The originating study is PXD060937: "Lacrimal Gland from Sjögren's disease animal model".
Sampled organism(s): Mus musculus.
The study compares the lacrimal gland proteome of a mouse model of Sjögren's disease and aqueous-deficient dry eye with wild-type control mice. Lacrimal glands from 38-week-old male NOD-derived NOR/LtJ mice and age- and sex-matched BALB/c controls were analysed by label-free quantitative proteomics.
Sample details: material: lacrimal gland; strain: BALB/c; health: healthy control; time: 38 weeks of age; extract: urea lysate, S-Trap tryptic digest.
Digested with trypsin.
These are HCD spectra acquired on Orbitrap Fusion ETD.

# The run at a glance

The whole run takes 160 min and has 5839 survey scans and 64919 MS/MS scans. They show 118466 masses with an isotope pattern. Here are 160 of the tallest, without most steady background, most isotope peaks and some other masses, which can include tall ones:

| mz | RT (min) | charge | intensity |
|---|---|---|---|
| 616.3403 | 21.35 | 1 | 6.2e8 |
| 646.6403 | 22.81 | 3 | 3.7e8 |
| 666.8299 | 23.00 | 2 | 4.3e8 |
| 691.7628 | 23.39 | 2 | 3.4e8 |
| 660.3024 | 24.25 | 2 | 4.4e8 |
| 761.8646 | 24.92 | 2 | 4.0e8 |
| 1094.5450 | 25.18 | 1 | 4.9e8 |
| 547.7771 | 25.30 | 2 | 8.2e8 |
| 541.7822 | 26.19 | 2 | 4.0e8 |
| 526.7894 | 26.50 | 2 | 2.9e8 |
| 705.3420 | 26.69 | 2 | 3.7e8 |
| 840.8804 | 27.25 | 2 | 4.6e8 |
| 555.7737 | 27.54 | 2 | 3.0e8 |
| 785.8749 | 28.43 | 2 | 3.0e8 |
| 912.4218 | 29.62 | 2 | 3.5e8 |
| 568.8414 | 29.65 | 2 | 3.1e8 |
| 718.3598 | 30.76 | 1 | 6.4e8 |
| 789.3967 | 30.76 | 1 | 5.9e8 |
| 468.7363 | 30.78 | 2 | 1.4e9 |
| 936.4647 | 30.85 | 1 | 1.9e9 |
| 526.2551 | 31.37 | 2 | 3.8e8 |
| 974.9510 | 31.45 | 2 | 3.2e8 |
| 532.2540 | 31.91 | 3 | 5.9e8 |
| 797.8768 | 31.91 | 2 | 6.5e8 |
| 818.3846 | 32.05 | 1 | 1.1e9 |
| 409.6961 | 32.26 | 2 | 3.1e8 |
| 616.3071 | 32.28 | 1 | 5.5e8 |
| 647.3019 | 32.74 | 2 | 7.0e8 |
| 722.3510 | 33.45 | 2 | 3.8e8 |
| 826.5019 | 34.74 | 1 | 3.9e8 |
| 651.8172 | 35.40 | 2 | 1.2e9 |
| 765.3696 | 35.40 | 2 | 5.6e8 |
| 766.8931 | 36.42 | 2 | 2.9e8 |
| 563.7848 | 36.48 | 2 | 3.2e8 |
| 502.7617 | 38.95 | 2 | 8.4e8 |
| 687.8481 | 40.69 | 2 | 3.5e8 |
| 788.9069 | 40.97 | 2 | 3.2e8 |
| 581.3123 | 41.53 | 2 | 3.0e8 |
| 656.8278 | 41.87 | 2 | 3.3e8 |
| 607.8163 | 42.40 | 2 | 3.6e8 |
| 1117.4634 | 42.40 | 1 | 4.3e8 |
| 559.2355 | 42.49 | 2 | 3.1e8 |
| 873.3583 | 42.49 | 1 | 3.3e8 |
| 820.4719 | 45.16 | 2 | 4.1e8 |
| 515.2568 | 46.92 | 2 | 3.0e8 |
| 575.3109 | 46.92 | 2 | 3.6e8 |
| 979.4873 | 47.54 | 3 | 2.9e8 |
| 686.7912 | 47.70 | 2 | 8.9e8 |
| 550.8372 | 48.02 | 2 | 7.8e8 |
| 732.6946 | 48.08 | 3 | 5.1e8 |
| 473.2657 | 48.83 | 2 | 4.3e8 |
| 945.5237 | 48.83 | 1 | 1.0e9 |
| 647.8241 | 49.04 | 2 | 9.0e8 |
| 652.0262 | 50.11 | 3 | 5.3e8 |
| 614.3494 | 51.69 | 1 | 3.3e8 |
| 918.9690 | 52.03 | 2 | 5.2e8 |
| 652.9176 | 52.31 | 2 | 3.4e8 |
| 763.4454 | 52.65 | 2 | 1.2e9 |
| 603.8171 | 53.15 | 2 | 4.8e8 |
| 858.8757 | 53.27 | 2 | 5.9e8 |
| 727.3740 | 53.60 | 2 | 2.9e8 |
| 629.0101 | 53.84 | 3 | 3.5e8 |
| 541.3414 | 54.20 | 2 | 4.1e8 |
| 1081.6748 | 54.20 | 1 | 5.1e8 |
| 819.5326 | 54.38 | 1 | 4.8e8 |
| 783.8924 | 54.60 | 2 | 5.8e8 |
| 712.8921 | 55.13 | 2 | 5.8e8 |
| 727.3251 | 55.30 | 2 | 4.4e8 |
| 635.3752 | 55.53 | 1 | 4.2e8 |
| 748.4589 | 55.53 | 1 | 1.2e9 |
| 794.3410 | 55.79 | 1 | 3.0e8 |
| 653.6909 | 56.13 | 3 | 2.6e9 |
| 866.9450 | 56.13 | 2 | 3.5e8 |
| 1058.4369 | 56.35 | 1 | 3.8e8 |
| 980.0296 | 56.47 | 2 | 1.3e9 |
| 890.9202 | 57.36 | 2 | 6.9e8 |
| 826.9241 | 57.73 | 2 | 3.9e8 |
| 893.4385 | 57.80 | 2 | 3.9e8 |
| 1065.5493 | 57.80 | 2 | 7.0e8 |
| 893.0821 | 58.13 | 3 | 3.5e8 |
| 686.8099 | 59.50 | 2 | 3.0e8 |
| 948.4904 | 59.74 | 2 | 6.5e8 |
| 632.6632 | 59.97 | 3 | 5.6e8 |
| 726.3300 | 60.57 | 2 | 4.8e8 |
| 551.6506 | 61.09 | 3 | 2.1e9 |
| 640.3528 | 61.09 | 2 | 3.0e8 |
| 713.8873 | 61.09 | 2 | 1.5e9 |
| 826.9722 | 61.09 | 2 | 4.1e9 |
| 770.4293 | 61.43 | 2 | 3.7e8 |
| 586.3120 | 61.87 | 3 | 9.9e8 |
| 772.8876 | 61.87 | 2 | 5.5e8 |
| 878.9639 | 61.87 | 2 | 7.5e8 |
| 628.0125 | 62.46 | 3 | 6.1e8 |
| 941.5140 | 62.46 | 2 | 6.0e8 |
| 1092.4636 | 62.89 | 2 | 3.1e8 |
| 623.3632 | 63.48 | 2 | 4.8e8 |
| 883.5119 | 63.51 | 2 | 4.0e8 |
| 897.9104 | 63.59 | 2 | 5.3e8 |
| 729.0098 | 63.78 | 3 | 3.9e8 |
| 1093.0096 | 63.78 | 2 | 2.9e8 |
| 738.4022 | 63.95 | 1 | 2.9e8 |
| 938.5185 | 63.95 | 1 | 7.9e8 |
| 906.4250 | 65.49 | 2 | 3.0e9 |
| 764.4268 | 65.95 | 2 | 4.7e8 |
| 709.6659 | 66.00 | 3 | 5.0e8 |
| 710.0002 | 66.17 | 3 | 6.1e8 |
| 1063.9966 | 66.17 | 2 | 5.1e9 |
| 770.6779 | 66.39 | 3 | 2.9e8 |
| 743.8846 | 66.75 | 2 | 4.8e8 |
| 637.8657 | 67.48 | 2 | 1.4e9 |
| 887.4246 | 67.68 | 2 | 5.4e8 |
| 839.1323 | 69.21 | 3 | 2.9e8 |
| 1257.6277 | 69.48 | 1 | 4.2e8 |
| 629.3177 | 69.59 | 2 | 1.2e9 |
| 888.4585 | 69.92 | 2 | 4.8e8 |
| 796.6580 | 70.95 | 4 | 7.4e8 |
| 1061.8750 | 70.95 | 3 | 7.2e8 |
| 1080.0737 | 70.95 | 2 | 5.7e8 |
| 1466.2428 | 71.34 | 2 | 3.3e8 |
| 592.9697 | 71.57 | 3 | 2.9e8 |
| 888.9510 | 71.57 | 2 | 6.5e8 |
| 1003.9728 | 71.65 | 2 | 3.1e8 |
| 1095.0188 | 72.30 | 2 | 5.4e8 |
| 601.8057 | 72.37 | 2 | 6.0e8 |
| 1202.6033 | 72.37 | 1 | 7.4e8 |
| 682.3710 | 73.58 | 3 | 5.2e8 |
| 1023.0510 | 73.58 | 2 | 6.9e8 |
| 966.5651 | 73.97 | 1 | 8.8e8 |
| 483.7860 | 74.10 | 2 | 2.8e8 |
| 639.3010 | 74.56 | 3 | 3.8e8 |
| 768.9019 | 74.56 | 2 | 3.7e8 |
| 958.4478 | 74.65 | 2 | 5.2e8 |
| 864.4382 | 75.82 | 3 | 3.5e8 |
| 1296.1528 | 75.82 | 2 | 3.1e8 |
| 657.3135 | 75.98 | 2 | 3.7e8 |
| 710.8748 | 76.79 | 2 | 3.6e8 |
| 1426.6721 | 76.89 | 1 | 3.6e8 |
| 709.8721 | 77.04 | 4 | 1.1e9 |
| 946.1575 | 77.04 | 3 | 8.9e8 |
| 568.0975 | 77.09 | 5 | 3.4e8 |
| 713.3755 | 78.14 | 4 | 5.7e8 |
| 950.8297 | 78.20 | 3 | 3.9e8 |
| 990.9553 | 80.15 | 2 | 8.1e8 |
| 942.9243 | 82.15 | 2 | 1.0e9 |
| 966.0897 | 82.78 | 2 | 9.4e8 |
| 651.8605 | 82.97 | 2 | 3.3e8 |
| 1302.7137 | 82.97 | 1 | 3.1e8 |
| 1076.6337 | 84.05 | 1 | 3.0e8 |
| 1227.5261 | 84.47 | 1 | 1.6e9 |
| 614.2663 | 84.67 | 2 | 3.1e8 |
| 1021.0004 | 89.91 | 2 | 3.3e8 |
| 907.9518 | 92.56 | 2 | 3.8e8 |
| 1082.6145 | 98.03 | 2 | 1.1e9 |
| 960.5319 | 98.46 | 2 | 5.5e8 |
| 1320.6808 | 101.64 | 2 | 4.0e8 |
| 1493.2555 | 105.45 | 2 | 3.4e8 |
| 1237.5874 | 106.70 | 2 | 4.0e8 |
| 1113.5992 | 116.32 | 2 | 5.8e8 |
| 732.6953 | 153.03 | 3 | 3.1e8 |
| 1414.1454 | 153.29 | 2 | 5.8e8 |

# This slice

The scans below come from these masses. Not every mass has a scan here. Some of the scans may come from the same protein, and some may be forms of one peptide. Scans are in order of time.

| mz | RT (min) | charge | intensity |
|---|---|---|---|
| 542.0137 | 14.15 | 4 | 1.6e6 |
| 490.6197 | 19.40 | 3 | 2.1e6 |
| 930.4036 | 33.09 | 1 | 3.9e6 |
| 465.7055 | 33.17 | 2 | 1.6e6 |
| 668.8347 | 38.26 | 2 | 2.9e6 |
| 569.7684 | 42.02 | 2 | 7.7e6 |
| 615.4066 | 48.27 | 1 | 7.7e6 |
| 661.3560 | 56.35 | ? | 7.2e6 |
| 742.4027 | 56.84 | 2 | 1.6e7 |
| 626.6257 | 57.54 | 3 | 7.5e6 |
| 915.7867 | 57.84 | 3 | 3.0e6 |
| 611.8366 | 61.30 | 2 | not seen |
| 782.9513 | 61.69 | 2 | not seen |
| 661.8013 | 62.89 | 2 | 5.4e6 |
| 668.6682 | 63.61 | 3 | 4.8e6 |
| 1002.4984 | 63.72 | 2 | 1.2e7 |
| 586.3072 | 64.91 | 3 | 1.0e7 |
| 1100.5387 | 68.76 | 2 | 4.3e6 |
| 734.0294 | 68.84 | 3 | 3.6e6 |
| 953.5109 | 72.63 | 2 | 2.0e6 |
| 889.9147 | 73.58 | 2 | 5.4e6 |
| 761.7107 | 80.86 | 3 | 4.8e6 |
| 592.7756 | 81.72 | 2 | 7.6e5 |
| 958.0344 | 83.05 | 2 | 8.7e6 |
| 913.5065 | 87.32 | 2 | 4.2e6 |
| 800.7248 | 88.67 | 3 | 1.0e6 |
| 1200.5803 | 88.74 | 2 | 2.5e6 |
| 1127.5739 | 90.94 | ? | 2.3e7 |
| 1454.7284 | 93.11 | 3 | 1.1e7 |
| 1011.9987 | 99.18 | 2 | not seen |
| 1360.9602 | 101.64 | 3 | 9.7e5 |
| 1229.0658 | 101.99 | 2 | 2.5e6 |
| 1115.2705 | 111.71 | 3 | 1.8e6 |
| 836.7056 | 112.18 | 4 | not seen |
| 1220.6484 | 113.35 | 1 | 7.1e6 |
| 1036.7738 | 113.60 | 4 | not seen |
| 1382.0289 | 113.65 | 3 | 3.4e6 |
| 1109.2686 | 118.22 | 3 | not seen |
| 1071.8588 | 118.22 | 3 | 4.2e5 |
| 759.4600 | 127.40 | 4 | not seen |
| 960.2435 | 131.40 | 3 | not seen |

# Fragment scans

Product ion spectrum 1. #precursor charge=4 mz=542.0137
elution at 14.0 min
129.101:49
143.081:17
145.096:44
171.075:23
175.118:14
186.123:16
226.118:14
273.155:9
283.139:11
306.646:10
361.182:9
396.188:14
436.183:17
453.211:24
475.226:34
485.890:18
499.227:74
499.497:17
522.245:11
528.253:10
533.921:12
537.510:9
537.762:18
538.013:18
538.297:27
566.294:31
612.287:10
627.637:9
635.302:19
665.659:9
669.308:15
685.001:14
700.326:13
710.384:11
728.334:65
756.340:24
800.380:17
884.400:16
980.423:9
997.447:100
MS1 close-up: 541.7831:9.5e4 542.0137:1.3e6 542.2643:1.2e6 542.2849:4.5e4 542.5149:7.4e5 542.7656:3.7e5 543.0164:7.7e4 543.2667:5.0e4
Top hit: no confident match

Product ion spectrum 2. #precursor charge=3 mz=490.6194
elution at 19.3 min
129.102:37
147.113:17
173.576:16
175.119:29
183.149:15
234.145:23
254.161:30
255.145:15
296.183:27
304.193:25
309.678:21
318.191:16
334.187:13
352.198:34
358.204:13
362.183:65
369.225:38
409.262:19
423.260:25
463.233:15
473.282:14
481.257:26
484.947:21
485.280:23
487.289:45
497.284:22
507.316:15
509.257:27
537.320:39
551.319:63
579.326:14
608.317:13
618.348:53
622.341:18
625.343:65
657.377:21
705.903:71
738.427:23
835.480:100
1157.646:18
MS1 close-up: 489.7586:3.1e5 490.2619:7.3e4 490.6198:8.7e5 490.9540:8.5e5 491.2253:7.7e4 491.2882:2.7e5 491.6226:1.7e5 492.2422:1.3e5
Top hit: RRPPQPIQQPPR
ID confidence: 0.99
Next best: none
Source protein: Disintegrin and metalloproteinase domain-containing protein 10 (Adam10, O35598)
Explained peaks:
y1: 175.119
b4(2+): 254.161
y2-NH3: 255.145
b2-NH3: 296.183
b5-NH3(2+): 309.678
b5(2+): 318.191
y3-NH3: 352.198
b6-NH3(2+): 358.204
y3: 369.225
b7(2+): 423.260
precursor-NH3(3+): 484.947
precursor-NH3(3+) iso1: 485.280
b8(2+): 487.289
y4: 497.284
b4: 507.316
b9(2+): 551.319
y10(2+): 579.326
y5-NH3: 608.317
b5-NH3: 618.348
y5: 625.343
y11(2+): 657.377
y6: 738.427
y7: 835.480
y10: 1157.646

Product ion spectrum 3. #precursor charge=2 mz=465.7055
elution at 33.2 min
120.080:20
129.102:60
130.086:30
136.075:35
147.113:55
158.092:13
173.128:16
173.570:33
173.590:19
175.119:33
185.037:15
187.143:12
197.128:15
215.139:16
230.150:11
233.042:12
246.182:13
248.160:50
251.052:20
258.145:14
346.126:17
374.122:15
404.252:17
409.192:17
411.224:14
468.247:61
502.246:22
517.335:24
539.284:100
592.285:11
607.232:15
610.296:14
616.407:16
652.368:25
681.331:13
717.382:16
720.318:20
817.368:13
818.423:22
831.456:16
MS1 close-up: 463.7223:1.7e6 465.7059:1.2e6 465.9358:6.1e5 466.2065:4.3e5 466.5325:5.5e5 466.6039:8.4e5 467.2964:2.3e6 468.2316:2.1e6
Top hit: EC[Methylthio]IAGYTK
ID confidence: 0.99
Next best: none
Source protein: Protein disulfide isomerase Creld2 (Creld2, Q9CYA0)
Explained peaks:
y1-H2O: 129.102
y1-NH3: 130.086
immonium Y: 136.075
y1: 147.113
y2-H2O: 230.150
y2: 248.160
a2: 251.052
b3-H2O: 374.122
y3: 411.224
y4: 468.247
y5: 539.284
y6: 652.368

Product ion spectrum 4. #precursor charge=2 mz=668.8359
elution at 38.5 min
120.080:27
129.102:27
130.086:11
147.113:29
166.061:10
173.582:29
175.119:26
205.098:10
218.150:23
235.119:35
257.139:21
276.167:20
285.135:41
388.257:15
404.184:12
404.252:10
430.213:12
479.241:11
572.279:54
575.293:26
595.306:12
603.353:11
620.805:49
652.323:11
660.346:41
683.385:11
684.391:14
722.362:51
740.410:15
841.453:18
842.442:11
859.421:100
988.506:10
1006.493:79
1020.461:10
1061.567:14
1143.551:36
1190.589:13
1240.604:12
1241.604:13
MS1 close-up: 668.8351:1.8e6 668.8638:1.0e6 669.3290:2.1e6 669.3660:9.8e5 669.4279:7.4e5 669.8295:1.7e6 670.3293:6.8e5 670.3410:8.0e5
Top hit: FGGSFTHQASVAK
ID confidence: 0.99
Next best: none
Source protein: Tripeptidyl-peptidase 1 (Tpp1, O89023)
Explained peaks:
immonium F: 120.080
y1-H2O: 129.102
y1-NH3: 130.086
y1: 147.113
b2: 205.098
y2: 218.150
y4: 404.252
y12(2+): 595.306
y6: 603.353
y7: 740.410
y8: 841.453
y9: 988.506
b10: 1020.461

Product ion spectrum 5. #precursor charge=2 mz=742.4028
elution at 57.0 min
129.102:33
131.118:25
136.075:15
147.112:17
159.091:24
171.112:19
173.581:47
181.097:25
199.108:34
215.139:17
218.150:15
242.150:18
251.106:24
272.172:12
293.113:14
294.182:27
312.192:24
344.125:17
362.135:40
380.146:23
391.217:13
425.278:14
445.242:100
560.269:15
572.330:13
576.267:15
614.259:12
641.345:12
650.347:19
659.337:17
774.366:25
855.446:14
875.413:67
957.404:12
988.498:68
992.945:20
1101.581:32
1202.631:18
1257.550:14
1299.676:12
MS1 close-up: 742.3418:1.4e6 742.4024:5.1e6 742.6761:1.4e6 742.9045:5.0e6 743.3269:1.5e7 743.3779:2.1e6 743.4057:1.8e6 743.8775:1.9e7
Top hit: LAPTILTDVDPNSK
ID confidence: 0.99
Next best: none
Source protein: Aldehyde dehydrogenase family 3 member A2 (Aldh3a2, P47740)
Explained peaks:
y1-H2O: 129.102
y1: 147.112
int PT-CO: 171.112
int PT-H2O: 181.097
int PT: 199.108
int TI: 215.139
int PTI-H2O: 294.182
int PTI: 312.192
int PTIL: 425.278
y4: 445.242
y5: 560.269
y12-H2O(2+): 641.345
y12(2+): 650.347
y6: 659.337
y7: 774.366
y8: 875.413
y9: 988.498
y10: 1101.581
y11: 1202.631
y12: 1299.676

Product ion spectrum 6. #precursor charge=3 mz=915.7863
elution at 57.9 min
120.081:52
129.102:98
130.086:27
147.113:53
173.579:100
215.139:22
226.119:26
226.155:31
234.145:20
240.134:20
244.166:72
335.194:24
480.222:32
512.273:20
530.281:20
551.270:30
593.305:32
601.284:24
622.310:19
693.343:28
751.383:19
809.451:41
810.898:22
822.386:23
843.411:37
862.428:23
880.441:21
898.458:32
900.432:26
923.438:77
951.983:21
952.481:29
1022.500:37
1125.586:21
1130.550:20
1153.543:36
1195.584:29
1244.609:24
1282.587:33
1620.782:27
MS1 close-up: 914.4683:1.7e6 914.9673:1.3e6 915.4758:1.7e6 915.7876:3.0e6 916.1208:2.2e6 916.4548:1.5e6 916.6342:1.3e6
Top hit: KEVEDELGPKPQLEMVTEAATDTSK
ID confidence: 0.99
Next best: none
Source protein: Lon protease homolog, mitochondrial (Lonp1, Q8CGK3)
Explained peaks:
y1-H2O: 129.102
y1-NH3: 130.086
y1: 147.113
int PQ: 226.119
int PK: 226.155
y2: 234.145
b2-H2O: 240.134
y3: 335.194
y5: 551.270
b5: 601.284
y6: 622.310
y7: 693.343
y15(2+): 810.898
y8: 822.386
b7: 843.411
b15(2+): 862.428
b8: 900.432
y9: 923.438
y18(2+): 951.983
y18(2+) iso1: 952.481
y10: 1022.500
b10: 1125.586
y21(2+): 1130.550
y11: 1153.543
y23(2+): 1244.609
y12: 1282.587
y15: 1620.782

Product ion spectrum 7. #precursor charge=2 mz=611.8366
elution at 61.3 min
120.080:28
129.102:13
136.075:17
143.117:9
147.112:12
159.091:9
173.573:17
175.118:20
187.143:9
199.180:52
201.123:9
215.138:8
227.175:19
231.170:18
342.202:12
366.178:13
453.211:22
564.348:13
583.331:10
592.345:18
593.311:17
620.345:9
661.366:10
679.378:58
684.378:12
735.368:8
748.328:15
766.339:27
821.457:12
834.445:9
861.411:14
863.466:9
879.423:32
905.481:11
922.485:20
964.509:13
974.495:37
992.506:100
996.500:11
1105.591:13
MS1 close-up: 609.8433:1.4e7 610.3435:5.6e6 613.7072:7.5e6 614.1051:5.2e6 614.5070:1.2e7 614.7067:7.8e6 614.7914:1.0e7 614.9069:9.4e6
Top hit: AVFADVAFVQR
ID confidence: 0.60
Next best: LIYKSNDLEK - 0.05; something unlisted - 0.35
The evidence is split between these peptides.
Source protein: Threonine synthase-like 2 (Thnsl2, Q80W22), if the peptide is right
Explained peaks (top candidate):
immonium F: 120.080
a2: 143.117
y1: 175.118
y5: 620.345
y7: 834.445
y8: 905.481

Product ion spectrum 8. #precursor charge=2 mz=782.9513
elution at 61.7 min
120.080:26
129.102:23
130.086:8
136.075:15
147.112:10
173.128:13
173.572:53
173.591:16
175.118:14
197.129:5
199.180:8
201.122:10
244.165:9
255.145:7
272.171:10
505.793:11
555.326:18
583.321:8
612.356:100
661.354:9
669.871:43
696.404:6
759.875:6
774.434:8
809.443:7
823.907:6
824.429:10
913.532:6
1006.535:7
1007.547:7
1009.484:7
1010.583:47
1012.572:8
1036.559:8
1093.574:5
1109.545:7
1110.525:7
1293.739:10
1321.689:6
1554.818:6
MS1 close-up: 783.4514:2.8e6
Top hit: ILN[Deamidated]GRPPLGFLNPR
ID confidence: 0.90
Next best: none
Source protein: Tripeptidyl-peptidase 1 (Tpp1, O89023)
Explained peaks:
immonium F: 120.080
y1: 175.118
a2: 199.180
y2-NH3: 255.145
y2: 272.171
y9(2+): 505.793
b5: 555.326
y11(2+): 612.356
y12-NH3(2+): 661.354
y12(2+): 669.871
precursor-NH3(2+): 774.434
y8: 913.532
y9: 1010.583
b12: 1293.739
y12-NH3: 1321.689

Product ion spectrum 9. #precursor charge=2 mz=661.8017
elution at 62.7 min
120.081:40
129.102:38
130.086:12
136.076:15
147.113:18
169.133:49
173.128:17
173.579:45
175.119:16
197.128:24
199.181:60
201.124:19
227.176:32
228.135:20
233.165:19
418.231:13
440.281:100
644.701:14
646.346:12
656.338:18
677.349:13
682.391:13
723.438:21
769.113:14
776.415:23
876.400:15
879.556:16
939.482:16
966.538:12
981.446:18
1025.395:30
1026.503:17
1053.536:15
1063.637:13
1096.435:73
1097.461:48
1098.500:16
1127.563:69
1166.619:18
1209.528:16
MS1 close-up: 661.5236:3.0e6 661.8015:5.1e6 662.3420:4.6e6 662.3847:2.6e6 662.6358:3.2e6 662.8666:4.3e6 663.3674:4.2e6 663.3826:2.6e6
Top hit: ILAC[Methylthio]DDLDEAAK
ID confidence: 0.99
Next best: none
Source protein: Succinate--CoA ligase [ADP-forming] subunit beta, mitochondrial (Sucla2, Q9Z2I9)
Explained peaks:
y1-H2O: 129.102
y1-NH3: 130.086
y1: 147.113
a2: 199.181
y2-NH3: 201.124
b2: 227.176
y4: 418.231
y6: 646.346
y8: 876.400
y9: 1025.395
y10: 1096.435
y11: 1209.528

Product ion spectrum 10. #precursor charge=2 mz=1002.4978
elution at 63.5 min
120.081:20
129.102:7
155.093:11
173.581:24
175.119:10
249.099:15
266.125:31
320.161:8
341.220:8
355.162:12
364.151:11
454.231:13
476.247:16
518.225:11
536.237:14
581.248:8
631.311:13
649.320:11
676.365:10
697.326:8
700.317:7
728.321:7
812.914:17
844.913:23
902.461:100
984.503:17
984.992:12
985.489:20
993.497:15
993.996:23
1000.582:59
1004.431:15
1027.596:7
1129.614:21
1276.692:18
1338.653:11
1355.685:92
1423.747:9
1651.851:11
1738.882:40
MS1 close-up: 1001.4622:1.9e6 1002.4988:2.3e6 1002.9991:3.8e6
Top hit: HQSGGNFFEPTLLSNVTR
ID confidence: 0.90
Next best: none
Source protein: Succinate-semialdehyde dehydrogenase, mitochondrial (Aldh5a1, Q8BWF0)
Explained peaks:
immonium F: 120.081
y1: 175.119
b2-NH3: 249.099
b2: 266.125
b6: 581.248
a7: 700.317
b7: 728.321
precursor-H2O(2+): 993.497
precursor-NH3(2+): 993.996
y9: 1000.582
b9: 1004.431
y10: 1129.614
y11: 1276.692
y12: 1423.747
y15: 1651.851
y16: 1738.882

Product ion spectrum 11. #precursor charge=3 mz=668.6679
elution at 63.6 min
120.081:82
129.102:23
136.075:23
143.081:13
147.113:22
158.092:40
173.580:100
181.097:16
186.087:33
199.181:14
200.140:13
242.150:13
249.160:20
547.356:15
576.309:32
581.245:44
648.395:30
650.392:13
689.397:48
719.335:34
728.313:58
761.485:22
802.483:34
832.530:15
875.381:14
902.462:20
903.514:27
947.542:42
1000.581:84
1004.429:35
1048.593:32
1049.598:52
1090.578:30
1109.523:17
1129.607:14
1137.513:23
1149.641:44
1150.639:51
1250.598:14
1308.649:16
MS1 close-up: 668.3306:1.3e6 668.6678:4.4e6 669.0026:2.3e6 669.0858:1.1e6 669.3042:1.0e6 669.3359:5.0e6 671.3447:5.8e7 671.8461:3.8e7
Same neutral mass as scan 10, at another charge and at about the same time. Shared peaks include scan 10's b6, b7, b9, y9 and y10.
Top hit: HQSGGNFFEPTLLSNVTR
ID confidence: 0.90
Next best: none
Source protein: Succinate-semialdehyde dehydrogenase, mitochondrial (Aldh5a1, Q8BWF0)
Explained peaks:
immonium F: 120.081
y1-NH3: 158.092
y5: 576.309
b6: 581.245
y6: 689.397
b7: 728.313
y7: 802.483
b8: 875.381
y8: 903.514
y9: 1000.581
b9: 1004.429
y10: 1129.607
Likely also present: NATTDALTSVLTK (2+), giving y1 147.113, b2 186.087, y6 648.395, y9 947.542, y10 1048.593, y11 1149.641

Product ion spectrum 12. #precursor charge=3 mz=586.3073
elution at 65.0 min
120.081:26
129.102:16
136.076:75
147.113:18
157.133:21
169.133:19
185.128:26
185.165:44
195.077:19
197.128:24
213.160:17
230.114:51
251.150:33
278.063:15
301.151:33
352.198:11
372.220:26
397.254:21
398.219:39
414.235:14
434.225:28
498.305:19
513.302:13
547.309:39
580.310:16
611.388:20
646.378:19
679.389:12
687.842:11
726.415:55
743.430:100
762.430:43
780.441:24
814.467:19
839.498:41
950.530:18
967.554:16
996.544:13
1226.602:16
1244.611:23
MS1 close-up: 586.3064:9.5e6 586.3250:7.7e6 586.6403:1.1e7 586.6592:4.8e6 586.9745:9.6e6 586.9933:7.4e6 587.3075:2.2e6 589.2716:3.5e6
Top hit: TQAIVC[Methylthio]QQLDLTHLK
ID confidence: 0.99
Next best: none
Source protein: ATP-binding cassette sub-family E member 1 (Abce1, P61222)
Explained peaks:
y1-H2O: 129.102
y1: 147.113
b2: 230.114
b3: 301.151
int LTH: 352.198
y3: 397.254
b4: 414.235
y4: 498.305
b5: 513.302
precursor-H2O(3+): 580.310
y5: 611.388
y6: 726.415
y7: 839.498
y8-NH3: 950.530
y8: 967.554
y10-H2O: 1226.602
y10: 1244.611
Likely also present: IHFPLATYAPVISAEK (3+), giving b2 251.150, b3 398.219, y4 434.225, y5 547.309, y6 646.378, b6 679.389, y7 743.430, b7 780.441, y8 814.467

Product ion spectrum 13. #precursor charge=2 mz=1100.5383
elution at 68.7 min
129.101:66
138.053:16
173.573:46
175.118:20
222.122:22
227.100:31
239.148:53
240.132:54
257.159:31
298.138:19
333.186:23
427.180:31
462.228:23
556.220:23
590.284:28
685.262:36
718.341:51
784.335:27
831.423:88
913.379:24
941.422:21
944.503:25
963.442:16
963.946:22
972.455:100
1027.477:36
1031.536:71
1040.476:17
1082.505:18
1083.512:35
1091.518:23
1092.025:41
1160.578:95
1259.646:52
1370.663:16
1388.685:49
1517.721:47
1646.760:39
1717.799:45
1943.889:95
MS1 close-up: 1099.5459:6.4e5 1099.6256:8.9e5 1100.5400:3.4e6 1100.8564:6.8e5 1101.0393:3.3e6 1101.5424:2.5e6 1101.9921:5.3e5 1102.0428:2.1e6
Top hit: KQPEAEEEVESILQQEASR
ID confidence: 0.99
Next best: none
Source protein: Unconventional myosin-Va (Myo5c, E9Q1F5)
Explained peaks:
y1: 175.118
int PE: 227.100
b2-H2O: 239.148
b2-NH3: 240.132
b2: 257.159
int PEA: 298.138
y3: 333.186
int PEAE: 427.180
y4: 462.228
int PEAEE: 556.220
y5: 590.284
int PEAEEE: 685.262
y6: 718.341
y7: 831.423
b8: 941.422
y8: 944.503
y17-H2O(2+): 963.442
y17-NH3(2+): 963.946
y17(2+): 972.455
y18-H2O(2+): 1027.477
y9: 1031.536
b9: 1040.476
precursor-H2O(2+): 1091.518
precursor-NH3(2+): 1092.025
y10: 1160.578
y11: 1259.646
y12-H2O: 1370.663
y12: 1388.685
y13: 1517.721
y14: 1646.760
y15: 1717.799
y17: 1943.889

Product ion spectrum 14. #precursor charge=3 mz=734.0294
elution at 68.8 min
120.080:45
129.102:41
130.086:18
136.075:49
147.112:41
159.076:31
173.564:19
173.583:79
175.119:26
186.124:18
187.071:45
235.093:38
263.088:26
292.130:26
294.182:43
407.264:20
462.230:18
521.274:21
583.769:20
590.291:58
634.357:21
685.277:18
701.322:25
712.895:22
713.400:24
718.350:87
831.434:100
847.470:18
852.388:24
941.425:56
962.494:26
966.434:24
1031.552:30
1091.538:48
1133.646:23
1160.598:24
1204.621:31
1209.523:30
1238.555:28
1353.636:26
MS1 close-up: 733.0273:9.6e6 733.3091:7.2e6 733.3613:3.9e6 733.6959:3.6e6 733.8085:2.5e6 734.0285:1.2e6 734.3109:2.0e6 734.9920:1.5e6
Same neutral mass as scan 13, in a different charge state and at about the same time. The peaks in common include scan 13's b8, y1, y4, y5, y6, y7, y9 and y10.
Top hit: KQPEAEEEVESILQQEASR
ID confidence: 0.90
Next best: none
Source protein: Unconventional myosin-Va (Myo5c, E9Q1F5)
Explained peaks:
b2-H2O(2+): 120.080
y1: 175.119
y4: 462.230
y5: 590.291
y6-NH3: 701.322
y6: 718.350
y7: 831.434
b8: 941.425
y9: 1031.552
y10: 1160.598
b11-H2O: 1238.555

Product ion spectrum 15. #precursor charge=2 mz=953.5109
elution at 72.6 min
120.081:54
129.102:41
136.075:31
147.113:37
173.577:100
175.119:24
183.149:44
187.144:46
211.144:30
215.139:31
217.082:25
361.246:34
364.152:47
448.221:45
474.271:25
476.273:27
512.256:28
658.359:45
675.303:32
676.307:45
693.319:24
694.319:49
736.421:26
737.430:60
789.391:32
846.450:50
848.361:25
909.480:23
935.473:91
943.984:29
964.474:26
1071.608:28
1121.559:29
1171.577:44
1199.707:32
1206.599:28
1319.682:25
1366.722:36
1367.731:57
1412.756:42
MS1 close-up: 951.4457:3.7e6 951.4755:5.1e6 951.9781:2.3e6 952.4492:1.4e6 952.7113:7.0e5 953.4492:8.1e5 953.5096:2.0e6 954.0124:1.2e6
Top hit: TISEFEKEIELLQAQK
ID confidence: 0.99
Next best: none
Source protein: Unconventional myosin-Va (Myo5c, E9Q1F5)
Explained peaks:
immonium F: 120.081
y1-H2O: 129.102
y1: 147.113
a2: 187.144
b2: 215.139
int SEF: 364.152
y4: 474.271
y14(2+): 846.450
b8: 964.474
y9: 1071.608
y10: 1199.707
b10: 1206.599
b11: 1319.682

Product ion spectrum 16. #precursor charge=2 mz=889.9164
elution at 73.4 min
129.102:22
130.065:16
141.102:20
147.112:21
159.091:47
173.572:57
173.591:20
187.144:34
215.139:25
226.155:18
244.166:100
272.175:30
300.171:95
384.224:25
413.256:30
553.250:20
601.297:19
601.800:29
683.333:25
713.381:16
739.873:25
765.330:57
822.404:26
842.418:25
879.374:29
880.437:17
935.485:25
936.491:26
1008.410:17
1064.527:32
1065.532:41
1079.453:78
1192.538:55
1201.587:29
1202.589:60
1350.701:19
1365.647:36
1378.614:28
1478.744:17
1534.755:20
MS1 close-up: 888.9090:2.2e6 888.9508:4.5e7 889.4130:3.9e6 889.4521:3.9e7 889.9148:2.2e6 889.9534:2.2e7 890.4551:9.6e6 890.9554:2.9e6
Top hit: TLGQWIAENPDC[Methylthio]LGSK isolated at M+1
ID confidence: 0.99
Next best: none
Source protein: Mannose-6-phosphate isomerase (Mpi, Q924M7)
Explained peaks:
y1-H2O: 129.102
y1: 147.112
immonium W: 159.091
a2: 187.144
b2: 215.139
a3: 244.166
y5: 553.250
y7: 765.330
y8: 879.374
y9: 1008.410
y10: 1079.453
y11: 1192.538
y12: 1378.614

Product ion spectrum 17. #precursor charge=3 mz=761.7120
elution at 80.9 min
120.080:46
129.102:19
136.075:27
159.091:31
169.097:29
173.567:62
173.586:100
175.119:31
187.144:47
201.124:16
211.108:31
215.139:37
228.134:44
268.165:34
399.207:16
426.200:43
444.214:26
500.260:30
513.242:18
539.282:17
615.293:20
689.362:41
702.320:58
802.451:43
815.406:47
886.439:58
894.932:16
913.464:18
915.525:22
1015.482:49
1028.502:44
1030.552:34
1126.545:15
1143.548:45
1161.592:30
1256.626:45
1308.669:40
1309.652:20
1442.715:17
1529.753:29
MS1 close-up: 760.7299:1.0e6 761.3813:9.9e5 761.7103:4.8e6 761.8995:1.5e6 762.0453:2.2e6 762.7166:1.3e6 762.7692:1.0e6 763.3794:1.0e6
Top hit: VQPAVMQSWLQEALSDSTHR
ID confidence: 0.99
Next best: none
Source protein: Conserved oligomeric Golgi complex subunit 2 (Cog2, Q921L5)
Explained peaks:
immonium W: 159.091
int PA: 169.097
y1: 175.119
int LS: 201.124
b2-NH3: 211.108
b2: 228.134
int PAV: 268.165
y7-H2O(2+): 399.207
y4: 500.260
y5: 615.293
y6: 702.320
y7: 815.406
y8: 886.439
y15(2+): 894.932
y9: 1015.482
y18(2+): 1028.502
y10: 1143.548
y11: 1256.626
y12: 1442.715
y13: 1529.753

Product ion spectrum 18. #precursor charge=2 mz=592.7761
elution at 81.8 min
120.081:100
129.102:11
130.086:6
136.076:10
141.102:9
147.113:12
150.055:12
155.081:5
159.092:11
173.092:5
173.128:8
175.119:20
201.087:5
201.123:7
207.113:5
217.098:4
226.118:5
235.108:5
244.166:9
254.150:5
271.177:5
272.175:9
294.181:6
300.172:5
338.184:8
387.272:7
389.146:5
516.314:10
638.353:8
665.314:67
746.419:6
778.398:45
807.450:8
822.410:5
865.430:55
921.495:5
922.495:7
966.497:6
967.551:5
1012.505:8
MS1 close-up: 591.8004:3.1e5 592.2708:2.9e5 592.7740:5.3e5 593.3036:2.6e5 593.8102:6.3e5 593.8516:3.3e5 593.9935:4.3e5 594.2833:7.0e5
Top hit: GDFSLC[Methylthio]EVLR
ID confidence: 0.99
Next best: none
Source protein: Threonine synthase-like 2 (Thnsl2, Q80W22)
Explained peaks:
immonium F: 120.081
int SL-CO: 173.128
y1: 175.119
int SL: 201.123
int FS-CO: 207.113
int FS-H2O: 217.098
int FS: 235.108
y2-NH3: 271.177
y3: 387.272
b4-H2O: 389.146
y4: 516.314
y5: 665.314
y6: 778.398
y7: 865.430
y8: 1012.505

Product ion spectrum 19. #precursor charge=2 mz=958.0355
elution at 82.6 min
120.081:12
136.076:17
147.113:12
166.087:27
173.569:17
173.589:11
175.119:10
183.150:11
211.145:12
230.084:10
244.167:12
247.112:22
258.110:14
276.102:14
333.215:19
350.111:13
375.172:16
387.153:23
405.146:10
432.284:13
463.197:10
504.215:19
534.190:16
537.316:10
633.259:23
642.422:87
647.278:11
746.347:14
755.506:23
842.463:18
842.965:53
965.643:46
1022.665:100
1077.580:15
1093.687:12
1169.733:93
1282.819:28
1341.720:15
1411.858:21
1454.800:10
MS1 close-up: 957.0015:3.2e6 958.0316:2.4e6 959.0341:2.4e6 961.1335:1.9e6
Top hit: VM[Oxidation]QEEIFGPILPIVSVK
ID confidence: 0.99
Next best: none
Source protein: Aldehyde dehydrogenase family 3 member A2 (Aldh3a2, P47740)
Explained peaks:
immonium F: 120.081
y1: 147.113
int PI-CO: 183.150
int PI: 211.145
b2: 247.112
int QE: 258.110
int M[Oxidation]Q: 276.102
y3: 333.215
b3: 375.172
int QEE: 387.153
int M[Oxidation]QE: 405.146
y4: 432.284
b4: 504.215
int M[Oxidation]QEE: 534.190
b5: 633.259
y6: 642.422
b6: 746.347
y7: 755.506
y9: 965.643
y10: 1022.665
y11: 1169.733
y12: 1282.819
y13: 1411.858

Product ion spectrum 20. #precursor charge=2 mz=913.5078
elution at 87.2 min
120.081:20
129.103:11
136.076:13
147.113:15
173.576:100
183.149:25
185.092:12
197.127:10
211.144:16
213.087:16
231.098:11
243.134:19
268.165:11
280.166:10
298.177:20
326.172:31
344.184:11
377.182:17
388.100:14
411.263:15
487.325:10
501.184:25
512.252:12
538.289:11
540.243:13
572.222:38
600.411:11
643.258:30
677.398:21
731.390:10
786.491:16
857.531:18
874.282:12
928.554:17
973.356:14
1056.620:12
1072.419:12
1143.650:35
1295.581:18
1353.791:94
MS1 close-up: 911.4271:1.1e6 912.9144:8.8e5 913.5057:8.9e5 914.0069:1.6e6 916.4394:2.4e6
Top hit: ETLEPLSQAAWLLQVK
ID confidence: 0.99
Next best: none
Source protein: Unconventional myosin-Va (Myo5c, E9Q1F5)
Explained peaks:
y1-H2O: 129.103
y1: 147.113
b2-H2O: 213.087
b2: 231.098
int PLS-H2O: 280.166
int PLS: 298.177
b3-H2O: 326.172
b3: 344.184
y4: 487.325
y5: 600.411
y12(2+): 677.398
y6: 786.491
y7: 857.531
y8: 928.554
y9: 1056.620
y10: 1143.650
y12: 1353.791

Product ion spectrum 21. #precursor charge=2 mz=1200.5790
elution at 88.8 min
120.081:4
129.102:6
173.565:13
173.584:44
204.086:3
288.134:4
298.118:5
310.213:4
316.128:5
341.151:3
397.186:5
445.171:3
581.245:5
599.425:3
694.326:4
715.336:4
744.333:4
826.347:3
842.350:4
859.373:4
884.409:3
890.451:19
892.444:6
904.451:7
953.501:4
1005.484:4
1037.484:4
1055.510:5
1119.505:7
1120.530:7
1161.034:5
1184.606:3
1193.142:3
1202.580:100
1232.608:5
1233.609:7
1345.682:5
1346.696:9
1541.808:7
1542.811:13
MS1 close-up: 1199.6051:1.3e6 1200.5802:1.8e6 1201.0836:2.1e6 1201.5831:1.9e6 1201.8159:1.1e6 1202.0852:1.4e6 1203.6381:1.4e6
Top hit: EWVDQNSPVLLNDPVLC[Methylthio]DVAK
ID confidence: 0.90
Next best: none
Source protein: Aldo-keto reductase family 1 member C13 (Akr1c13, Q8VC28)
Explained peaks:
y1-H2O: 129.102
a2: 288.134
b2-H2O: 298.118
int PVL: 310.213
b2: 316.128
b3-H2O: 397.186
int DQNS: 445.171
y5: 581.245
y6: 694.326
b7: 859.373
y8: 890.451
y9: 1005.484
b9-H2O: 1037.484
y10: 1119.505
y11: 1232.608
y11 iso1: 1233.609
y12: 1345.682
y14: 1541.808

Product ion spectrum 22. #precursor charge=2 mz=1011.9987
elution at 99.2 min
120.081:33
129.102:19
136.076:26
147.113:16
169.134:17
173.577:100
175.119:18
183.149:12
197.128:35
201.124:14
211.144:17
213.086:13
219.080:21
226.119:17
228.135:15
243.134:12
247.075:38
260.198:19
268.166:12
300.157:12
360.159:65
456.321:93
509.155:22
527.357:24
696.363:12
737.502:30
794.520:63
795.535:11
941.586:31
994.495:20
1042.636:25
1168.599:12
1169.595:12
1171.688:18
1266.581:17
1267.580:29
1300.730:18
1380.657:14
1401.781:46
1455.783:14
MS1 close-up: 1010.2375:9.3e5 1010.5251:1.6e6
Top hit: DMLC[Methylthio]ITEETFGPLAPVIK
ID confidence: 0.99
Next best: none
Source protein: Succinate-semialdehyde dehydrogenase, mitochondrial (Aldh5a1, Q8BWF0)
Explained peaks:
immonium F: 120.081
y1-H2O: 129.102
y1: 147.113
int PV-CO: 169.134
int PL-CO: 183.149
int PV: 197.128
int PL: 211.144
a2: 219.080
b2: 247.075
y2: 260.198
int GPL: 268.166
b3: 360.159
y4: 456.321
b4: 509.155
y5: 527.357
y7: 737.502
y8: 794.520
y9: 941.586
y10: 1042.636
y11: 1171.688
y12: 1300.730
y13: 1401.781

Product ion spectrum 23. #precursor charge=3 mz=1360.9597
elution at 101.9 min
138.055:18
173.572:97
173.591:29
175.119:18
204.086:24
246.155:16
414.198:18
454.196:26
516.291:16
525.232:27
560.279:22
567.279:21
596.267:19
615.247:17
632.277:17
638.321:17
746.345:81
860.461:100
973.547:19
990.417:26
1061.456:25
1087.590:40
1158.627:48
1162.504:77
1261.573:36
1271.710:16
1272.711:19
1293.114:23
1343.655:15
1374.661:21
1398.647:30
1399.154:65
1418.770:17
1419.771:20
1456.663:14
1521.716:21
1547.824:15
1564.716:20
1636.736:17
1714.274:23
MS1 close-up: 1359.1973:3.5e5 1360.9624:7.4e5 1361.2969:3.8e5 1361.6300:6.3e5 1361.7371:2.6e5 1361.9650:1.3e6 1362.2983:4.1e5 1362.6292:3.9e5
Top hit: IGNEGLAADLTDDPDTEEALKEFDFLVTAEDGEGAGEAR
ID confidence: 0.90
Next best: none
Source protein: Striatin-3 (Strn3, Q9ERG2)
Explained peaks:
y1: 175.119
y2: 246.155
b4: 414.198
b5-NH3: 454.196
y6: 560.279
b6-NH3: 567.279
b7-NH3: 638.321
y8: 746.345
y10: 990.417
y11: 1061.456
y12: 1162.504
y13: 1261.573
y14: 1374.661
y26(2+): 1398.647
y26(2+) iso1: 1399.154
y15: 1521.716
y16: 1636.736

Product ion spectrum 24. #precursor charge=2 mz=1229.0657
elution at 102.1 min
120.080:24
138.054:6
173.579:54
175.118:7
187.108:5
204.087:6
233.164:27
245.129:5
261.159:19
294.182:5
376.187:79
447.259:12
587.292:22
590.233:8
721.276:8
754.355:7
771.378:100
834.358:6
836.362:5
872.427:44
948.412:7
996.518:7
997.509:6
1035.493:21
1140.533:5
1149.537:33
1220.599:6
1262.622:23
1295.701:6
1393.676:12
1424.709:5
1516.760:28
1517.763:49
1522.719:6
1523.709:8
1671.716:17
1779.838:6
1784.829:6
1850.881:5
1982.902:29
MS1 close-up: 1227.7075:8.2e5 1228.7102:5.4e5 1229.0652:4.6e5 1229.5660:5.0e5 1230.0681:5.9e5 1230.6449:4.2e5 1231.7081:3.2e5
Top hit: FIDVPTLC[Methylthio]EMLNYTPSPSNNR
ID confidence: 0.99
Next best: none
Source protein: Mannose-6-phosphate isomerase (Mpi, Q924M7)
Explained peaks:
immonium F: 120.080
y1: 175.118
a2: 233.164
b2: 261.159
b3: 376.187
y5: 587.292
int PTLC[Methylthio]E: 590.233
int PTLC[Methylthio]EM: 721.276
y7-NH3: 754.355
y7: 771.378
y14(2+): 836.362
y8: 872.427
y9: 1035.493
y10: 1149.537
y11: 1262.622
y12: 1393.676
y13: 1522.719
y14: 1671.716
y17: 1982.902

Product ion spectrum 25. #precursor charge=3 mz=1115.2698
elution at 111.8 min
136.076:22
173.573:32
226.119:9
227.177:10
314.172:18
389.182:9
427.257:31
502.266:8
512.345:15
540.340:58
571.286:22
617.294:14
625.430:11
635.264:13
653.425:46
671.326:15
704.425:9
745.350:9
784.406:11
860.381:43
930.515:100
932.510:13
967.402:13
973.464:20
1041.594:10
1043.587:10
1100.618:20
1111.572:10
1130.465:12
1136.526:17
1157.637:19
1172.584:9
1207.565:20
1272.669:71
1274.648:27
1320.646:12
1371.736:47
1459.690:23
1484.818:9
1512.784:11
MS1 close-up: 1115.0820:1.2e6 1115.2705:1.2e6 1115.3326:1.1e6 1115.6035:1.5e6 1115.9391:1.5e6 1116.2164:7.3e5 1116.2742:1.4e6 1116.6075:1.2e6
Top hit: ILAELLPQYLDQDLYAIVN[Deamidated]GGIPETTELLK
ID confidence: 0.90
Next best: none
Source protein: Aldehyde dehydrogenase family 3 member A2 (Aldh3a2, P47740)
Explained peaks:
immonium Y: 136.076
int PQ: 226.119
b2: 227.177
int LAE: 314.172
int PQY: 389.182
b4: 427.257
int LPQY: 502.266
a5: 512.345
b5: 540.340
int PQYLD: 617.294
a6: 625.430
b6: 653.425
int PETTEL: 671.326
y6: 704.425
int PQYLDQ: 745.350
y8: 930.515
b9: 1041.594
y9: 1043.587
y10: 1100.618
y11: 1157.637
y12: 1272.669
y13: 1371.736
y14: 1484.818
b13: 1512.784

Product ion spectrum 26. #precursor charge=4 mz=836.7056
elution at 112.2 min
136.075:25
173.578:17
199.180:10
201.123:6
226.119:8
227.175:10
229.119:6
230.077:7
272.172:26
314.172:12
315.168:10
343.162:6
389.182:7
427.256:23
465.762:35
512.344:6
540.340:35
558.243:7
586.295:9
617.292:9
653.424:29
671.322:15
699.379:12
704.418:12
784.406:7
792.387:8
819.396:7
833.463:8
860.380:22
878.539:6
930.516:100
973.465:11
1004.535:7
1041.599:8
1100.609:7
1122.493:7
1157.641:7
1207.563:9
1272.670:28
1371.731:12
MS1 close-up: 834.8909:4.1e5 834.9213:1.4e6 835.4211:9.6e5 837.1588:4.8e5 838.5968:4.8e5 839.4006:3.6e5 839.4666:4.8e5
The same neutral mass as scan 25, at another charge and at about the same time. Recurring here: scan 25's b5, b6, b9, y6, y8, y11, y12 and y13.
Top hit: ILAELLPQYLDQDLYAIVN[Deamidated]GGIPETTELLK
ID confidence: 0.90
Next best: none
Source protein: Aldehyde dehydrogenase family 3 member A2 (Aldh3a2, P47740)
Explained peaks:
immonium Y: 136.075
a2: 199.180
int LD-CO: 201.123
int PQ: 226.119
b2: 227.175
int LD: 229.119
int N[Deamidated]GG: 230.077
int LAE: 314.172
int N[Deamidated]GGI: 343.162
int PQY: 389.182
b4: 427.256
y8(2+): 465.762
a5: 512.344
b5: 540.340
int PETTE: 558.243
int PQYLD: 617.292
b6: 653.424
int PETTEL: 671.322
y6: 704.418
y7: 833.463
b8: 878.539
y8: 930.516
b9: 1041.599
y11: 1157.641
y12: 1272.670
y13: 1371.731

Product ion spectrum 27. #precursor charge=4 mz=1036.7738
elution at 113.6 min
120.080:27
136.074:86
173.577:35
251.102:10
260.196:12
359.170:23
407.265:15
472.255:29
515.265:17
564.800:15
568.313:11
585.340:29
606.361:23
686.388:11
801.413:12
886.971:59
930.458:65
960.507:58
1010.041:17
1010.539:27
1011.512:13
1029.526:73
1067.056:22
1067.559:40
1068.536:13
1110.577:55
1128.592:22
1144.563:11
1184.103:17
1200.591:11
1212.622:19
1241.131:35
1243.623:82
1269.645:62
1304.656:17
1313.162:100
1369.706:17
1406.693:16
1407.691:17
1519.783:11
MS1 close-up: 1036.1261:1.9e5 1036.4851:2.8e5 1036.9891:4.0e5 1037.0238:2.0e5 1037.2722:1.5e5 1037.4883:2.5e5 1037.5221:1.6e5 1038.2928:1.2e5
Top hit: NPFLITDEVVDYISGGGFSNVFPRPPYQEEAVAQFLK
ID confidence: 0.80
Next best: PNFLITDEVVDYISGGGFSNVFPRPPYQEEAVAQFLK - 0.15
The order of two neighbouring residues is in doubt.
Source protein: Tripeptidyl-peptidase 1 (Tpp1, O89023), if the peptide is right
Explained peaks (top candidate):
immonium F: 120.080
immonium Y: 136.074
y2: 260.196
b3: 359.170
y3: 407.265
b4: 472.255
b5-NH3: 568.313
b5: 585.340
y5: 606.361
b6: 686.388
b7: 801.413
y15(2+): 886.971
b8: 930.458
y16(2+): 960.507
y17(2+): 1010.041
y17(2+) iso1: 1010.539
b9-H2O: 1011.512
b9: 1029.526
y18(2+): 1067.056
y18(2+) iso1: 1067.559
y19(2+): 1110.577
b10: 1128.592
y20(2+): 1184.103
y21(2+): 1212.622
y22(2+): 1241.131
b11: 1243.623
y23(2+): 1269.645
b24(2+): 1313.162
y25(2+): 1369.706
b12: 1406.693
b12 iso1: 1407.691
b13: 1519.783

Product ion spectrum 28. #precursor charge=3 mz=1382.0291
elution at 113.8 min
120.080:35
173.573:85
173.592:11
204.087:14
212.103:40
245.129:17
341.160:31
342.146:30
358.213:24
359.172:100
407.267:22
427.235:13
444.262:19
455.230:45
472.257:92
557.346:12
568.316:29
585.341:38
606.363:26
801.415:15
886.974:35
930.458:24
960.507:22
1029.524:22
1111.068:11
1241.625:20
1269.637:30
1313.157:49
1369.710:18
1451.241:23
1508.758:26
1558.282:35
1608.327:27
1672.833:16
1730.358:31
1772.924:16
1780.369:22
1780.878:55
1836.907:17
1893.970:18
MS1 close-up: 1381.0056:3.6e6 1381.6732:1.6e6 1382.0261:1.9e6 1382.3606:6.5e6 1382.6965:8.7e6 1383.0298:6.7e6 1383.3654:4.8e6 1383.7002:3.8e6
Top hit: NPFLITDEVVDYISGGGFSNVFPRPPYQEEAVAQFLK
ID confidence: 0.90
Next best: none
Source protein: Tripeptidyl-peptidase 1 (Tpp1, O89023)
Explained peaks:
immonium F: 120.080
b2: 212.103
int PF: 245.129
b3-H2O: 341.160
b3-NH3: 342.146
int PFL: 358.213
b3: 359.172
y3: 407.267
a4: 444.262
b4-NH3: 455.230
b4: 472.257
a5: 557.346
b5-NH3: 568.316
b5: 585.341
y5: 606.363
b7: 801.415
y15(2+): 886.974
b8: 930.458
y16(2+): 960.507
b9: 1029.524
y23(2+): 1269.637
b24(2+): 1313.157
y25(2+): 1369.710
y26(2+): 1451.241
y27(2+): 1508.758
y28(2+): 1558.282
y15: 1772.924
y32(2+): 1780.369
y32(2+) iso1: 1780.878
y33(2+): 1836.907

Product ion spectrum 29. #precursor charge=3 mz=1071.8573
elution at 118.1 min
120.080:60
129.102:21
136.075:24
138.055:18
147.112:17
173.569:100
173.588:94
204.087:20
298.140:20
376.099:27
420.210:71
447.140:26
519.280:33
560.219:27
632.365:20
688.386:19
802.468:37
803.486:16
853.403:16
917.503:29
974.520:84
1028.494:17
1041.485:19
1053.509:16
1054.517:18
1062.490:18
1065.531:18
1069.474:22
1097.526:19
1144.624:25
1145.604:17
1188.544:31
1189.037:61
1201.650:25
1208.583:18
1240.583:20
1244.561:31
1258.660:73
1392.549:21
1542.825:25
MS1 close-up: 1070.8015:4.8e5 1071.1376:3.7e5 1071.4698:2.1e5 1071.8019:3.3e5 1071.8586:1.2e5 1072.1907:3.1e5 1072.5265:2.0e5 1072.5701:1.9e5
Top hit: FDGFGGGFGGGLGGGFGGGLGGGLGGGIGDGLLVGSEK
ID confidence: 0.90
Next best: none
Source protein: Keratin, type I cytoskeletal 14 (Krt14, Q61781) (or a close relative), a common contaminant
Explained peaks:
immonium F: 120.080
y1-H2O: 129.102
y1: 147.112
y4: 420.210
y5: 519.280
y6: 632.365
y8: 802.468
y9: 917.503
y10: 974.520
a12: 1041.485
b12: 1069.474
y12: 1144.624
y13: 1201.650
y14: 1258.660
y18: 1542.825

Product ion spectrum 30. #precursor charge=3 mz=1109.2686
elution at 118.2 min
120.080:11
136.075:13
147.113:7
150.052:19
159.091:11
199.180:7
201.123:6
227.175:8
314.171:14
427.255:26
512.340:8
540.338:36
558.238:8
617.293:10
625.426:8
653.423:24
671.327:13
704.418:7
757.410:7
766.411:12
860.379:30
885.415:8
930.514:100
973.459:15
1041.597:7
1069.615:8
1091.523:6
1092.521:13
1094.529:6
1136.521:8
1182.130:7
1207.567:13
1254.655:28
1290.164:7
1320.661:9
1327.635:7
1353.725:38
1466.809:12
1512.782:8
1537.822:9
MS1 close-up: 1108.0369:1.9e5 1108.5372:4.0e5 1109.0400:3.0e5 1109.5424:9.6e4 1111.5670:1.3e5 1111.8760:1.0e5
Top hit: ILAELLPQYLDQDLYAIVN[Ammonia-loss]GGIPETTELLK
ID confidence: 0.35
Next best: something unlisted - 0.65
Source protein: Aldehyde dehydrogenase family 3 member A2 (Aldh3a2, P47740), if the peptide is right
Explained peaks:
immonium Y: 136.075
y1: 147.113
a2: 199.180
b2: 227.175
int LAE: 314.171
b4: 427.255
b5: 540.338
int PETTE: 558.238
int PQYLD: 617.293
a6: 625.426
b6: 653.423
int PETTEL: 671.327
y6: 704.418
y8: 930.514
b9: 1041.597
y12: 1254.655
y13: 1353.725
y14: 1466.809
b13: 1512.782

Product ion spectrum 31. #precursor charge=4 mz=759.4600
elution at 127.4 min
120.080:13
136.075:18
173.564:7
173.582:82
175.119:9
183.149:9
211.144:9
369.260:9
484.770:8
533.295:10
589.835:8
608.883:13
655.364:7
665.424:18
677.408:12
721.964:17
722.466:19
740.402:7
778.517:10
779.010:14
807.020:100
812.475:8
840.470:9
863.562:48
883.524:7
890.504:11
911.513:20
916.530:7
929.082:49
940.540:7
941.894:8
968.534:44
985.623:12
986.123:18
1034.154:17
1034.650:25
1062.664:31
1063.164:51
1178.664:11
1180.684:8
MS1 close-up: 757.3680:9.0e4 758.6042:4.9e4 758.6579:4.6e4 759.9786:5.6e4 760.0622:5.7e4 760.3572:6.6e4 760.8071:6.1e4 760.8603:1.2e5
Top hit: VIRPPNYAGPLMLGLLLAVIGGLVYLRR
ID confidence: 0.99
Next best: none
Source protein: Dolichyl-diphosphooligosaccharide--protein glycosyltransferase subunit MAGT1 (Magt1, Q9CQY5)
Explained peaks:
immonium Y: 136.075
y1: 175.119
int PL-CO: 183.149
int PL: 211.144
b3: 369.260
b9(2+): 484.770
b10(2+): 533.295
b11(2+): 589.835
y11(2+): 608.883
b12(2+): 655.364
y12(2+): 665.424
b6: 677.408
y13(2+): 721.964
y13(2+) iso1: 722.466
b14(2+): 740.402
y14(2+): 778.517
y15(2+): 807.020
a7: 812.475
b7: 840.470
y16(2+): 863.562
b8: 911.513
y8-NH3: 916.530
y17(2+): 929.082
a9: 940.540
b9: 968.534
y18(2+): 985.623
y18(2+) iso1: 986.123
y19(2+): 1034.154
y19(2+) iso1: 1034.650
y20(2+): 1062.664
y20(2+) iso1: 1063.164
b11: 1178.664

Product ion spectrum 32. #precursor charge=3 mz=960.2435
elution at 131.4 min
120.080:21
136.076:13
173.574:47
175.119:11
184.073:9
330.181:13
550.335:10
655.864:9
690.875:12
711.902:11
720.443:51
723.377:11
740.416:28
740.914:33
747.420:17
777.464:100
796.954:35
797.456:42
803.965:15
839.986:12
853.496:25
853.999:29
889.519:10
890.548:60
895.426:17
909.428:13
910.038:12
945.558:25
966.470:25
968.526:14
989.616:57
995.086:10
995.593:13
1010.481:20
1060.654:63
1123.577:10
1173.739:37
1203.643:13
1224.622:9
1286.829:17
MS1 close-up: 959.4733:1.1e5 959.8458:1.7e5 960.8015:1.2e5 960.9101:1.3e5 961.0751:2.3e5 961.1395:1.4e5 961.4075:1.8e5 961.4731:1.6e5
Compared with scan 31, the neutral mass is about 156.10 Da lighter. The peaks in common include that scan's b9, b14(2+) and y1.
Top hit: VIRPPNYAGPLMLGLLLAVIGGLVYLR
ID confidence: 0.90
Next best: none
Source protein: Dolichyl-diphosphooligosaccharide--protein glycosyltransferase subunit MAGT1 (Magt1, Q9CQY5)
Explained peaks:
immonium Y: 136.076
y1: 175.119
y4: 550.335
b13(2+): 711.902
y6: 720.443
b14(2+): 740.416
b14(2+) iso1: 740.914
y7: 777.464
b15(2+): 796.954
b15(2+) iso1: 797.456
b16(2+): 853.496
b16(2+) iso1: 853.999
y8: 890.548
b17(2+): 910.038
b18(2+): 945.558
b9: 968.526
y9: 989.616
b19(2+): 995.086
b19(2+) iso1: 995.593
y10: 1060.654
y11: 1173.739
y12: 1286.829

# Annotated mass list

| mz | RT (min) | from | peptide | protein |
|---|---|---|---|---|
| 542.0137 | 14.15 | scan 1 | no label | - |
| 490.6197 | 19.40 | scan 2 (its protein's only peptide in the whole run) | RRPPQPIQQPPR | Adam10 (rests on one peptide) |
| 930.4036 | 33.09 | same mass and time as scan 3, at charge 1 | EC[Methylthio]IAGYTK | Creld2 |
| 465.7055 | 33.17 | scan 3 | EC[Methylthio]IAGYTK | Creld2 |
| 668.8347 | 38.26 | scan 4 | FGGSFTHQASVAK | Tpp1 |
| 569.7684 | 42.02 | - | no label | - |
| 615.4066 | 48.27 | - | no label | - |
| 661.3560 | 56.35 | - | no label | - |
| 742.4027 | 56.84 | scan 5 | LAPTILTDVDPNSK | Aldh3a2 |
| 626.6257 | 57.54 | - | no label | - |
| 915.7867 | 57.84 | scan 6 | KEVEDELGPKPQLEMVTEAATDTSK | Lonp1 |
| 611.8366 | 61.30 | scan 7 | AVFADVAFVQR (uncertain) | Thnsl2, if the peptide is right |
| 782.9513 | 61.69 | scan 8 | ILN[Deamidated]GRPPLGFLNPR | Tpp1 |
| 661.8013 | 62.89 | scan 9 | ILAC[Methylthio]DDLDEAAK | Sucla2 |
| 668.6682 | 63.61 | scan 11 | HQSGGNFFEPTLLSNVTR | Aldh5a1 |
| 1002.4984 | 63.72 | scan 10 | HQSGGNFFEPTLLSNVTR | Aldh5a1 |
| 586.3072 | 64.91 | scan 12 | TQAIVC[Methylthio]QQLDLTHLK | Abce1 |
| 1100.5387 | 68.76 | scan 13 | KQPEAEEEVESILQQEASR | Myo5c |
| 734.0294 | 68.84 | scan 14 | KQPEAEEEVESILQQEASR | Myo5c |
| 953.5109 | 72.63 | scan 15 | TISEFEKEIELLQAQK | Myo5c |
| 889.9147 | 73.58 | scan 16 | TLGQWIAENPDC[Methylthio]LGSK isolated at M+1 | Mpi |
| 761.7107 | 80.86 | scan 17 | VQPAVMQSWLQEALSDSTHR | Cog2 |
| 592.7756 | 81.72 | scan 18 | GDFSLC[Methylthio]EVLR | Thnsl2 |
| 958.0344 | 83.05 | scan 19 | VM[Oxidation]QEEIFGPILPIVSVK | Aldh3a2 |
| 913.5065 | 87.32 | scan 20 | ETLEPLSQAAWLLQVK | Myo5c |
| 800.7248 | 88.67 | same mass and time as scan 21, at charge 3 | EWVDQNSPVLLNDPVLC[Methylthio]DVAK | Akr1c13 |
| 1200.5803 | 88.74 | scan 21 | EWVDQNSPVLLNDPVLC[Methylthio]DVAK | Akr1c13 |
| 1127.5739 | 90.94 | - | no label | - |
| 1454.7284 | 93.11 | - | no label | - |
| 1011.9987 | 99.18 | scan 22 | DMLC[Methylthio]ITEETFGPLAPVIK | Aldh5a1 |
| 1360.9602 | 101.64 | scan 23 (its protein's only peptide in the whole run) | IGNEGLAADLTDDPDTEEALKEFDFLVTAEDGEGAGEAR | Strn3 (rests on one peptide) |
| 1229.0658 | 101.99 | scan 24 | FIDVPTLC[Methylthio]EMLNYTPSPSNNR | Mpi |
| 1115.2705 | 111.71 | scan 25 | ILAELLPQYLDQDLYAIVN[Deamidated]GGIPETTELLK | Aldh3a2 |
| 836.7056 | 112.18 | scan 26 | ILAELLPQYLDQDLYAIVN[Deamidated]GGIPETTELLK | Aldh3a2 |
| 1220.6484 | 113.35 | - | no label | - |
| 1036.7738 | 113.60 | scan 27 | NPFLITDEVVDYISGGGFSNVFPRPPYQEEAVAQFLK (uncertain) | Tpp1, if the peptide is right |
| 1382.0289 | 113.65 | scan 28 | NPFLITDEVVDYISGGGFSNVFPRPPYQEEAVAQFLK | Tpp1 |
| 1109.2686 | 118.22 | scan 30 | ILAELLPQYLDQDLYAIVN[Ammonia-loss]GGIPETTELLK (only a guess) | Aldh3a2, if the peptide is right |
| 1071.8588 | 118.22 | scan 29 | FDGFGGGFGGGLGGGFGGGLGGGLGGGIGDGLLVGSEK | Krt14 (or a close relative), a contaminant |
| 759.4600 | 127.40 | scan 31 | VIRPPNYAGPLMLGLLLAVIGGLVYLRR | Magt1 |
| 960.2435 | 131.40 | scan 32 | VIRPPNYAGPLMLGLLLAVIGGLVYLR | Magt1 |

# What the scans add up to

- Scans 4, 8 and 28: 3 peptides of Tripeptidyl-peptidase 1 (Tpp1, O89023). These scans cover residues 246-258, 394-430 and 492-505 of its 562 residues. Scan 27 may belong here too.
- Scans 5, 19, 25 and 26: 3 peptides of Aldehyde dehydrogenase family 3 member A2 (Aldh3a2, P47740). These scans cover residues 146-175 and 313-343 of its 484 residues. Scan 30 may belong here too.
- Scans 10, 11 and 22: 2 peptides of Succinate-semialdehyde dehydrogenase, mitochondrial (Aldh5a1, Q8BWF0). These scans cover residues 401-436 of its 523 residues.
- Scans 13, 14, 15 and 20: 3 peptides of Unconventional myosin-Va (Myo5c, E9Q1F5). These scans cover residues 1070-1085, 1294-1312 and 1629-1644 of its 1742 residues.
- Scans 16 and 24: 2 peptides of Mannose-6-phosphate isomerase (Mpi, Q924M7). These scans cover residues 70-85 and 302-322 of its 423 residues.
- Scans 31 and 32: 2 peptides of Dolichyl-diphosphooligosaccharide--protein glycosyltransferase subunit MAGT1 (Magt1, Q9CQY5). These scans cover residues 180-207 of its 335 residues.